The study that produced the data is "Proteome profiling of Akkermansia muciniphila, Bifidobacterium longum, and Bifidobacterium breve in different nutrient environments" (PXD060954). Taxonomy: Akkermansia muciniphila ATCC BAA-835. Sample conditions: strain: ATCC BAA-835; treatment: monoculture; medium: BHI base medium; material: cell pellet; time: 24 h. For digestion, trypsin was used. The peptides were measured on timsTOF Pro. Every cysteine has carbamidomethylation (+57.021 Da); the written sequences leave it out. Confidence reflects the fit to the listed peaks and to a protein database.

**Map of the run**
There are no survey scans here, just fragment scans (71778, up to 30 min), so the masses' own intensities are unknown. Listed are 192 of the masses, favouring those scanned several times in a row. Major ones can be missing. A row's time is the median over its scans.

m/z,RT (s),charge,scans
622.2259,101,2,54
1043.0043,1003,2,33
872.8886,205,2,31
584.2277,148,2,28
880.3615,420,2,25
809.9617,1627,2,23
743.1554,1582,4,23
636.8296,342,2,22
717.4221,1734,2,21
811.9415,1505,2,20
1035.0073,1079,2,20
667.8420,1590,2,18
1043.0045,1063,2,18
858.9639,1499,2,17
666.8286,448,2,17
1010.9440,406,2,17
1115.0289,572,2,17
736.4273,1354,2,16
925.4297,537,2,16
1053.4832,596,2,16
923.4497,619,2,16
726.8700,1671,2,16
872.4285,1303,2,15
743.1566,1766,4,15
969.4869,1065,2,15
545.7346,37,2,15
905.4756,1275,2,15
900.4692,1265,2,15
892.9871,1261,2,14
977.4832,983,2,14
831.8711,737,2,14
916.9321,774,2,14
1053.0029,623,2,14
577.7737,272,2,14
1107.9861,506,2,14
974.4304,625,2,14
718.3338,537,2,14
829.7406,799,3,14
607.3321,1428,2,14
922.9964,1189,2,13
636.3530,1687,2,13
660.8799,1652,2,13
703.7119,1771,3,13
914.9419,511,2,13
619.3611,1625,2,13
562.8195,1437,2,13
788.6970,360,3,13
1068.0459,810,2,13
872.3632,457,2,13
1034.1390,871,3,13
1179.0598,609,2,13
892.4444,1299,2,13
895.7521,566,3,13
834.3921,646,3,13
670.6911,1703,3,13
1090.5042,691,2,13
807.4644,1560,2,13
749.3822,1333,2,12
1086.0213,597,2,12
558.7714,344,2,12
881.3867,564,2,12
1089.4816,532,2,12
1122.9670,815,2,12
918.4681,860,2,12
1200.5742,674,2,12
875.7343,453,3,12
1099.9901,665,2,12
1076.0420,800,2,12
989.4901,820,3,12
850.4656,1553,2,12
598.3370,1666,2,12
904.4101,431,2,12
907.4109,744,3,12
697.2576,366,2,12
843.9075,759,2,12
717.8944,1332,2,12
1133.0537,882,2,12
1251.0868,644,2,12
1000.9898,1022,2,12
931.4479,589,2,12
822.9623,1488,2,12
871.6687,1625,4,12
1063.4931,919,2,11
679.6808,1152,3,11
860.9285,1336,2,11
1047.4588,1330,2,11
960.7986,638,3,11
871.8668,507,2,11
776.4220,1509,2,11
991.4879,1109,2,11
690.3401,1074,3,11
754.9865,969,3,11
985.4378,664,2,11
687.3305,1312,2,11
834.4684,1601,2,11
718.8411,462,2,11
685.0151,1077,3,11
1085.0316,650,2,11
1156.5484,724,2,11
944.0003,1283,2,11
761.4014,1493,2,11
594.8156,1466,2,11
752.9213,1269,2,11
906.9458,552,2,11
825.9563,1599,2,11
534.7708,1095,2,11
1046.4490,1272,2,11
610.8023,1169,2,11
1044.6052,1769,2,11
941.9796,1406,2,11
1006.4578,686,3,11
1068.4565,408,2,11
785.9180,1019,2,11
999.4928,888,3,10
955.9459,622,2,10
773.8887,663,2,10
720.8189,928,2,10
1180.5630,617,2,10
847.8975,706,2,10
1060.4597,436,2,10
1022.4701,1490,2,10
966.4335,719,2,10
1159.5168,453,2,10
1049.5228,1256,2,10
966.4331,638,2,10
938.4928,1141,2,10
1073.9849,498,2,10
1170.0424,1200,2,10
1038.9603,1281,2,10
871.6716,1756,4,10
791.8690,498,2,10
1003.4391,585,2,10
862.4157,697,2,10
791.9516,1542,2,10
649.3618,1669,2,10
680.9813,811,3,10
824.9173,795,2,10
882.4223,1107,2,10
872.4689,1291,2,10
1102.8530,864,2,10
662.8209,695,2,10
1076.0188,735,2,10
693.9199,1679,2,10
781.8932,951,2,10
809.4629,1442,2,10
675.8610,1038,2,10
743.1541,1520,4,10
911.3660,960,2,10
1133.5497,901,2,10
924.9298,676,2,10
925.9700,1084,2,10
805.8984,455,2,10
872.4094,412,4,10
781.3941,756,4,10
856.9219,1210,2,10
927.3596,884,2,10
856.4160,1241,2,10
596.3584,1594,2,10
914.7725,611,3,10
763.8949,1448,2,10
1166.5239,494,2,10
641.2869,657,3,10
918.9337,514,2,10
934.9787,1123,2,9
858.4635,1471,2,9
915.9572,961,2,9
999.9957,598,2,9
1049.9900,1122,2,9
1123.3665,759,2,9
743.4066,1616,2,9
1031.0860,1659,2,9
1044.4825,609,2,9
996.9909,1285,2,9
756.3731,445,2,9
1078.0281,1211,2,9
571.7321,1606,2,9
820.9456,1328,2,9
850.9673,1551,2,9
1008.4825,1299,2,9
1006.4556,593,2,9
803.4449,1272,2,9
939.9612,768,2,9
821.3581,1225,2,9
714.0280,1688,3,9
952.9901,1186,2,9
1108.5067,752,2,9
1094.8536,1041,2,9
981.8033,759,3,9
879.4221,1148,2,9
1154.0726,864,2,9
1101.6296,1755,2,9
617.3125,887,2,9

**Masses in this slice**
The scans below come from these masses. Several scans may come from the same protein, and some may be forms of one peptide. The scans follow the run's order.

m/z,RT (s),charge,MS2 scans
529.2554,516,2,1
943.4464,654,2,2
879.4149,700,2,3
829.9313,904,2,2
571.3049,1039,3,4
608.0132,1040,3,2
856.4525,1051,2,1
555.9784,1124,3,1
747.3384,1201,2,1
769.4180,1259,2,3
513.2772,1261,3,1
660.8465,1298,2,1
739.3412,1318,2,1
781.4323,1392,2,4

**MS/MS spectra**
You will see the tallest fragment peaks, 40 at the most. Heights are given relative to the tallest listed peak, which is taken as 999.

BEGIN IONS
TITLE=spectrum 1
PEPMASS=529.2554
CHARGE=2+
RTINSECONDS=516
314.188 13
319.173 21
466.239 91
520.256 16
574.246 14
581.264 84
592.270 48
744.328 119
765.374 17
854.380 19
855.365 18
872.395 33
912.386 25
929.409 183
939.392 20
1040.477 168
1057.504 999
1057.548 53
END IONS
Fragment annotation:
319.173	y(3)
466.239	y(4)
520.256	prec-18^2
581.264	y(5)
592.270	b(5)
744.328	y(6)
854.380	y(7)-18
855.365	y(7)-17
872.395	y(7)
912.386	y(8)-17
929.409	y(8)
1057.504	prec
Hits:
1. KGQYDFGSR (prob. 0.99)

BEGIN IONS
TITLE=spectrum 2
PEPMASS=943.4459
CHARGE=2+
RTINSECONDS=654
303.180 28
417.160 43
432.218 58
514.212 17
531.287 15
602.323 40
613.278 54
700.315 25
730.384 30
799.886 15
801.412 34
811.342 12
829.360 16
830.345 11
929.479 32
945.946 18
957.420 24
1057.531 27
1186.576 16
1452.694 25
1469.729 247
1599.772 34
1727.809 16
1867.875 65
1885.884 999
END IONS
Fragment annotation:
303.180	y(3)
417.160	b(4)
432.218	y(4)
514.212	b(5)
531.287	y(5)
602.323	y(6)
613.278	b(6)
700.315	b(7)
730.384	y(7)
799.886	y(15)^2
801.412	y(8)
811.342	b(8)-18
829.360	b(8)
929.479	y(9)
957.420	b(9)
1057.531	y(10)
1186.576	y(11)
1452.694	y(14)-17
1469.729	y(14)
1727.809	y(16)
1885.884	prec
Hits:
1. ASEEPVSEQQAQAVEGAR (prob. 0.99)

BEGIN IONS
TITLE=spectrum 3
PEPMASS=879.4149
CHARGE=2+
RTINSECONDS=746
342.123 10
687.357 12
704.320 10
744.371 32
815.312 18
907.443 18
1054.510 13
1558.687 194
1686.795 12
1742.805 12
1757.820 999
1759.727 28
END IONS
Fragment annotation:
687.357	y(7)
704.320	b(6)
744.371	y(8)
907.443	y(9)
1054.510	y(10)
1558.687	y(14)
1686.795	y(15)
1757.820	prec
Hits:
1. AKPDEYFYGGGVQNGR (prob. 0.90)

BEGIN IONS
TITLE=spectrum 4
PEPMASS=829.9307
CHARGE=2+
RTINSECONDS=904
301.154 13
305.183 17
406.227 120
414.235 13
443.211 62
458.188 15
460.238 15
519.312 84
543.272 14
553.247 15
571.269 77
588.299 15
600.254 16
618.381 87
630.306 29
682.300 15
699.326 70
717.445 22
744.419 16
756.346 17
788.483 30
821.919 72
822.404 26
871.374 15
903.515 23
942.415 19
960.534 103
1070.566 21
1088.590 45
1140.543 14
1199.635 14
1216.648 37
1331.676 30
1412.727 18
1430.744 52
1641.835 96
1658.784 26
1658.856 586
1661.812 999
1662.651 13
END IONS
Fragment annotation:
305.183	y(3)
406.227	y(4)
443.211	b(4)
458.188	internal-DVDQ
519.312	y(5)
543.272	a(5)
571.269	b(5)
618.381	y(6)
682.300	b(6)-17
699.326	b(6)
717.445	y(7)
756.346	b(7)
788.483	y(8)
871.374	b(8)
903.515	y(9)
942.415	b(9)
960.534	y(10)
1070.566	y(11)-18
1088.590	y(11)
1140.543	b(11)
1199.635	y(12)-17
1216.648	y(12)
1331.676	y(13)
1412.727	y(14)-18
1430.744	y(14)
1658.856	prec
Hits:
1. LDVDQQGDAVVITTGK (prob. 0.99)

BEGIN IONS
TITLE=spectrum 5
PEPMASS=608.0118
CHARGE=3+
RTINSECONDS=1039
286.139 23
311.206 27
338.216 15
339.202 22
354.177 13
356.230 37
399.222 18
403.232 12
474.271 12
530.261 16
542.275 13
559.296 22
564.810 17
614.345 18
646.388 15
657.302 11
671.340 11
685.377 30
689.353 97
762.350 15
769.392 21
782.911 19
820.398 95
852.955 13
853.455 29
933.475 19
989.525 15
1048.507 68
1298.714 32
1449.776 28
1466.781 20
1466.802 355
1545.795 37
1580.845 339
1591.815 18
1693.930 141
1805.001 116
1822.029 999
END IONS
Fragment annotation:
338.216	b(3)-18
339.202	b(3)-17
354.177	internal-NPAA
356.230	b(3)
399.222	internal-AVEV
403.232	b(8)-18^2
542.275	y(4)-17
559.296	y(4)
564.810	y(9)^2
614.345	y(10)^2
657.302	y(5)-17
685.377	y(12)^2
769.392	y(6)-18
1298.714	y(11)
1449.776	y(13)-17
1466.802	y(13)
1580.845	y(14)
1693.930	y(15)
1822.029	prec
Hits:
1. KINPAAVEVLLDNNRR (prob. 0.99)

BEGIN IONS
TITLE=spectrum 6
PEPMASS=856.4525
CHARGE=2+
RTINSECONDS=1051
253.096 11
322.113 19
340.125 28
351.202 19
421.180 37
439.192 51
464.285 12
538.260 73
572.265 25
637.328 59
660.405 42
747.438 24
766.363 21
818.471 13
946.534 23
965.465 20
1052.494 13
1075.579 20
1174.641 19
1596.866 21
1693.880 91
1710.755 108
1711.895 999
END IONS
Fragment annotation:
253.096	b(2)
322.113	b(3)-18
340.125	b(3)
351.202	y(3)
421.180	b(4)-18
439.192	b(4)
464.285	y(4)
538.260	b(5)
637.328	b(6)
660.405	y(6)
747.438	y(7)
766.363	b(7)
818.471	y(8)
946.534	y(9)
965.465	b(9)
1052.494	b(10)
1075.579	y(10)
1174.641	y(11)
1596.866	y(15)
1711.895	prec
Hits:
1. DHSVVVEQASPVLFGK (prob. 0.99)

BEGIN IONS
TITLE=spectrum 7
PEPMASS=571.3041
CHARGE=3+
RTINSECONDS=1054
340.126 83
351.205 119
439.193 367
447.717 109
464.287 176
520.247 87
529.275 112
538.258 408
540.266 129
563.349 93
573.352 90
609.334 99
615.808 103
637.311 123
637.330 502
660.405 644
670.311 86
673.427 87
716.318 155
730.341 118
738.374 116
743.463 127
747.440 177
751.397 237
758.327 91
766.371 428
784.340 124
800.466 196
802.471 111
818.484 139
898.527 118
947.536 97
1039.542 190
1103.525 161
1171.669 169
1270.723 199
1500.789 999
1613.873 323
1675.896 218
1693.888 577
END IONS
The same neutral mass as scan 6, in a different charge state and at about the same time. The peaks in common include scan 6's b(5), b(6), b(7), y(3), y(4), y(6), y(7) and y(8).
Fragment annotation:
340.126	b(3)
351.205	y(3)
439.193	b(4)
447.717	b(8)^2
464.287	y(4)
520.247	b(5)-18
538.258	b(5)
563.349	y(5)
609.334	a(6)
615.808	b(12)-18^2
637.330	b(6)
660.405	y(6)
738.374	a(7)
747.440	y(7)
766.371	b(7)
800.466	y(8)-18
818.484	y(8)
Hits:
1. DHSVVVEQASPVLFGK (prob. 0.99)
Likely co-fragmented peptide: VLDDVKDNAAVEIAIK, 3+, precursor 571.65. Ions: y(7) 743.463, y(11) 1171.669, y(14) 1500.789, y(15) 1613.873

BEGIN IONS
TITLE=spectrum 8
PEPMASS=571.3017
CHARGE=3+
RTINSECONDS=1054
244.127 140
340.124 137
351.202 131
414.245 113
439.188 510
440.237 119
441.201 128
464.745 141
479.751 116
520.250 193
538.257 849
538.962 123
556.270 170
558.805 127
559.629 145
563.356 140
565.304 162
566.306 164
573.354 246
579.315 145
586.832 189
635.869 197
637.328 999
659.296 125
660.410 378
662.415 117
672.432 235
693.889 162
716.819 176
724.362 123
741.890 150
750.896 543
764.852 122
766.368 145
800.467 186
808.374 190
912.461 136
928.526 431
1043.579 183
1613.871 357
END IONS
Same neutral mass as scan 6, in a different charge state and at about the same time. The peaks in common include scan 6's b(3), b(4), b(5), b(6), b(7), y(3) and y(6).
Fragment annotation:
340.124	b(3)
351.202	y(3)
439.188	b(4)
520.250	b(5)-18
538.257	b(5)
563.356	y(5)
565.304	prec-18^3
579.315	y(11)-17^2
637.328	b(6)
660.410	y(6)
766.368	b(7)
800.467	y(8)-18
928.526	y(9)-18
Hits:
1. DHSVVVEQASPVLFGK (prob. 0.99)

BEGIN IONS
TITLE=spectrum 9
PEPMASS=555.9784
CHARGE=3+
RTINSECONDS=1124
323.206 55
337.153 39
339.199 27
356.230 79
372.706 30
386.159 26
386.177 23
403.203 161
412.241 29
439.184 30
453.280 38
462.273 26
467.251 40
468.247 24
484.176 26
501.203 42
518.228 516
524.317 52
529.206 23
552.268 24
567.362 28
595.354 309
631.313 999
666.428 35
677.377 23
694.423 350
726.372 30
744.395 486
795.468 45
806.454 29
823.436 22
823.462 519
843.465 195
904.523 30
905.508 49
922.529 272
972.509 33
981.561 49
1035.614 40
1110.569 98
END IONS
Fragment annotation:
339.199	b(3)-17
356.230	b(3)
372.706	y(6)^2
386.177	y(3)-17
403.203	y(3)
412.241	b(8)^2
453.280	b(4)
468.247	internal-PAAVE
501.203	y(4)-17
518.228	y(4)
524.317	b(5)
567.362	a(6)
595.354	b(6)
631.313	y(5)
666.428	a(7)
694.423	b(7)
744.395	y(6)
795.468	a(8)
823.462	b(8)
843.465	y(7)
904.523	b(9)-18
905.508	b(9)-17
922.529	b(9)
972.509	y(8)
1035.614	b(10)
Hits:
1. KINPAAVEVLLDNNR (prob. 0.99)

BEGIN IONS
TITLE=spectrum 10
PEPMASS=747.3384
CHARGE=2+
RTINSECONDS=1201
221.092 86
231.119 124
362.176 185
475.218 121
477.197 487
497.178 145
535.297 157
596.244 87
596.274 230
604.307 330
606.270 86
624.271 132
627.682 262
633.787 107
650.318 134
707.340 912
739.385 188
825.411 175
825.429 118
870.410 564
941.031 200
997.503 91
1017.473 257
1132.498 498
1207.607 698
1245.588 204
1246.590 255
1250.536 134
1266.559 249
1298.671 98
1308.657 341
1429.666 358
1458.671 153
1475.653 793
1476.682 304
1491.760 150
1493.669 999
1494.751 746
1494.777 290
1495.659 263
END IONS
Fragment annotation:
221.092	a(2)
362.176	b(3)
477.197	b(4)
535.297	y(4)
596.274	a(5)
606.270	b(5)-18
624.271	b(5)
650.318	y(5)
707.340	y(6)
870.410	y(7)
1017.473	y(8)
1132.498	y(9)
1245.588	y(10)
1246.590	y(10) 13C
1493.669	prec
Hits:
1. M[Oxidation]TLDFYGDNVFR (prob. 0.99)

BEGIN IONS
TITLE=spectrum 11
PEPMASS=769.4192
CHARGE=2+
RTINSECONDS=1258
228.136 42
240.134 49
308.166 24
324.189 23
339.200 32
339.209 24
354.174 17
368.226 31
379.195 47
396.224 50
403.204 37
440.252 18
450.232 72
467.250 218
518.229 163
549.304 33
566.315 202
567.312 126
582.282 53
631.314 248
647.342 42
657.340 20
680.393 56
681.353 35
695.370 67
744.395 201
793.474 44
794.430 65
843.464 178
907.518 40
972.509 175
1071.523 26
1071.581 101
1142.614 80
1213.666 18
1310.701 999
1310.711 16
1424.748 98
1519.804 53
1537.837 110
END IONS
Relative to scan 9, this peptide measures about 128.09 Da lighter. Shared peaks include scan 9's y(3), y(4), y(5), y(6), y(7) and y(8). Moved by the same mass: scan 9's b(3) to 228.136 (b(2) here), b(5) to 396.224 (b(4) here), b(8) to 695.370 (b(7) here), b(9) to 794.430 (b(8) here), b(10) to 907.518 (b(9) here).
Fragment annotation:
228.136	b(2)
240.134	internal-PAA
308.166	b(3)-17
339.200	internal-PAAV
354.174	internal-NPAA
368.226	a(4)
379.195	b(4)-17
396.224	b(4)
403.204	y(3)
450.232	b(5)-17
518.229	y(4)
549.304	b(6)-17
567.312	internal-PAAVEV
631.314	y(5)
647.342	y(12)-17^2
695.370	b(7)
744.395	y(6)
794.430	b(8)
843.464	y(7)
907.518	b(9)
972.509	y(8)
1071.581	y(9)
1142.614	y(10)
1213.666	y(11)
1310.711	y(12)
1424.748	y(13)
1537.837	prec
Hits:
1. INPAAVEVLLDNNR (prob. 0.99)

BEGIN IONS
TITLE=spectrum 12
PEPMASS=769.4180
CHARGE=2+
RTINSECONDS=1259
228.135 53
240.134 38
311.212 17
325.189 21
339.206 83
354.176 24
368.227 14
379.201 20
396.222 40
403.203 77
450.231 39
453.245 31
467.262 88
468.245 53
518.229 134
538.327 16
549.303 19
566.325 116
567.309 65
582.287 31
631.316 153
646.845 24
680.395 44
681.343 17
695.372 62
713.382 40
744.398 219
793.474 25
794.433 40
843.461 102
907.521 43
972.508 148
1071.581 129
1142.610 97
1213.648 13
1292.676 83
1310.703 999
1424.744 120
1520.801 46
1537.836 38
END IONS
The same precursor as scan 11 and at about the same time. Recurring here: scan 11's y(6), y(7), y(8), y(9), y(10), y(11), y(12) and y(13).
Fragment annotation:
228.135	b(2)
240.134	internal-PAA
325.189	b(3)
354.176	internal-NPAA
368.227	a(4)
379.201	b(4)-17
396.222	b(4)
403.203	y(3)
450.231	b(5)-17
467.262	b(5)
468.245	internal-PAAVE
518.229	y(4)
549.303	b(6)-17
566.325	b(6)
567.309	internal-PAAVEV
631.316	y(5)
646.845	y(12)-18^2
695.372	b(7)
744.398	y(6)
794.433	b(8)
843.461	y(7)
907.521	b(9)
972.508	y(8)
1071.581	y(9)
1142.610	y(10)
1213.648	y(11)
1292.676	y(12)-18
1310.703	y(12)
1424.744	y(13)
1537.836	prec
Hits:
1. INPAAVEVLLDNNR (prob. 0.99)

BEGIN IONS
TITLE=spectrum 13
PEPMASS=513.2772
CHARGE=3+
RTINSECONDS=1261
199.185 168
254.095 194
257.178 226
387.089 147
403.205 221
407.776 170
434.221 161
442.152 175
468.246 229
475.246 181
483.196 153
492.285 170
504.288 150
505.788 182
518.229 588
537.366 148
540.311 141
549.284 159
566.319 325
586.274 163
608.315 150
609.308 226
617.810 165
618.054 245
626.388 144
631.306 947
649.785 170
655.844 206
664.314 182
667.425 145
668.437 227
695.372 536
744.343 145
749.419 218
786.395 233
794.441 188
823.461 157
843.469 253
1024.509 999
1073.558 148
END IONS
Same neutral mass as scan 12, in a different charge state and at about the same time. Recurring here: scan 12's b(6), b(7), b(8), y(3), y(4), y(5) and y(7).
Fragment annotation:
403.205	y(3)
468.246	internal-PAAVE
518.229	y(4)
566.319	b(6)
631.306	y(5)
655.844	y(12)^2
695.372	b(7)
794.441	b(8)
843.469	y(7)
Hits:
1. INPAAVEVLLDNNR (prob. 0.90)

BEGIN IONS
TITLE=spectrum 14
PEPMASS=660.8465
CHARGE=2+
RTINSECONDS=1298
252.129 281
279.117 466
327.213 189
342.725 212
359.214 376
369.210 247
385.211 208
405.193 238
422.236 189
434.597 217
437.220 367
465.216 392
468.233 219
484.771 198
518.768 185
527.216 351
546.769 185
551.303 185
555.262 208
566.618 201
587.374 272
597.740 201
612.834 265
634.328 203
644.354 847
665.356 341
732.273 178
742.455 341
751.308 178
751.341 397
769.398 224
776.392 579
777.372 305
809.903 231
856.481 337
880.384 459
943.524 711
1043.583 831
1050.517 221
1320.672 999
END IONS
Fragment annotation:
279.117	b(2)
342.725	y(6)^2
465.216	b(4)
943.524	y(9)
Hits:
1. FMVSDGPVSLLR (prob. 0.60)

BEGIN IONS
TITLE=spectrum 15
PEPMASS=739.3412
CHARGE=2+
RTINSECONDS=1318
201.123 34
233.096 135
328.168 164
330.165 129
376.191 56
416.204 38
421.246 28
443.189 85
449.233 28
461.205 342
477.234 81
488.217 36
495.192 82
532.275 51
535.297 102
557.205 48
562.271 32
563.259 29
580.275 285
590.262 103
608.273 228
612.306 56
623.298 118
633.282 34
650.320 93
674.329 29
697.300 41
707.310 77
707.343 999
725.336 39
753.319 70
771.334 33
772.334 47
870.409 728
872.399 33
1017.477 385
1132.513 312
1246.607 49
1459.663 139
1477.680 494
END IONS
Against scan 10, this peptide measures about 15.99 Da lighter. Recurring here: scan 10's y(4), y(5), y(6), y(7), y(8) and y(9). Shifted by that mass: that scan's b(4) to 461.205, b(5) to 608.273.
Fragment annotation:
233.096	b(2)
328.168	b(3)-18
330.165	internal-TLD
443.189	b(4)-18
461.205	b(4)
477.234	internal-TLDF
535.297	y(4)
580.275	a(5)
590.262	b(5)-18
608.273	b(5)
623.298	y(10)^2
650.320	y(5)
707.343	y(6)
753.319	b(6)-18
771.334	b(6)
870.409	y(7)
1017.477	y(8)
1132.513	y(9)
1477.680	prec
Hits:
1. MTLDFYGDNVFR (prob. 0.99)

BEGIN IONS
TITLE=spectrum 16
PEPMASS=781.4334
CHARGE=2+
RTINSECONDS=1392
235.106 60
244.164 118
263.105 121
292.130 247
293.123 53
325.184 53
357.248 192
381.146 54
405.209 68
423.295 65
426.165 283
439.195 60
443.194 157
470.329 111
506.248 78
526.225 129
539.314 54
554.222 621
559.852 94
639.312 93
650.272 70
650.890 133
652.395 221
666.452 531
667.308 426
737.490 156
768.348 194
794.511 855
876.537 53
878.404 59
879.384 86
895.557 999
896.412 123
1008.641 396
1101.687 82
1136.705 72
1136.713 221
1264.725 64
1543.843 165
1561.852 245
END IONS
Fragment annotation:
235.106	a(2)
244.164	y(2)
263.105	b(2)
292.130	internal-YQ
325.184	internal-GAPV
357.248	y(3)
405.209	internal-YQL
423.295	internal-PVLL
426.165	b(3)
439.195	internal-FYQ
470.329	y(4)
526.225	a(4)
554.222	b(4)
559.852	y(11)-18^2
639.312	a(5)
666.452	y(6)
667.308	b(5)
737.490	y(7)
768.348	b(6)
794.511	y(8)
878.404	b(8)-18
879.384	b(8)-17
895.557	y(9)
896.412	b(8)
1008.641	y(10)
1136.705	y(11)
1561.852	prec
Hits:
1. DFYQLTGAPVLLPK (prob. 0.99)

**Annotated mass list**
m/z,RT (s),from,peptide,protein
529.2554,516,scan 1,KGQYDFGSR,Glycoside hydrolase family 31 (B2UQU9)
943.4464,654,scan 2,ASEEPVSEQQAQAVEGAR,Glycoside hydrolase family 31 (B2UQU9)
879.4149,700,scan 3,AKPDEYFYGGGVQNGR,Glycoside hydrolase family 31 (B2UQU9)
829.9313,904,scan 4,LDVDQQGDAVVITTGK,Glycoside hydrolase family 31 (B2UQU9)
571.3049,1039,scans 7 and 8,DHSVVVEQASPVLFGK,Glycoside hydrolase family 31 (B2UQU9)
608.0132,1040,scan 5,KINPAAVEVLLDNNRR,Glycoside hydrolase family 31 (B2UQU9)
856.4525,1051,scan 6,DHSVVVEQASPVLFGK,Glycoside hydrolase family 31 (B2UQU9)
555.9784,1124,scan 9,KINPAAVEVLLDNNR,Glycoside hydrolase family 31 (B2UQU9)
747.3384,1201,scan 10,M[Oxidation]TLDFYGDNVFR,Glycoside hydrolase family 31 (B2UQU9)
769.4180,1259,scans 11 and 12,INPAAVEVLLDNNR,Glycoside hydrolase family 31 (B2UQU9)
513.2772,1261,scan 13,INPAAVEVLLDNNR,Glycoside hydrolase family 31 (B2UQU9)
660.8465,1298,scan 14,FMVSDGPVSLLR (uncertain),"Glycoside hydrolase family 31 (B2UQU9), if the peptide is right"
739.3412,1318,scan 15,MTLDFYGDNVFR,Glycoside hydrolase family 31 (B2UQU9)
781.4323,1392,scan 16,DFYQLTGAPVLLPK,Glycoside hydrolase family 31 (B2UQU9)

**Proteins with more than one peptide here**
- Scans 1, 2, 3, 4, 5, 6, 7, 8, 9, 10, 11, 12, 13, 15 and 16: 10 peptides of Glycoside hydrolase family 31 (Amuc_1008, B2UQU9). These scans cover residues 31-76, 109-124, 143-158, 167-182, 225-233 and 263-276 of its 1311 residues. Scan 14 may belong here too.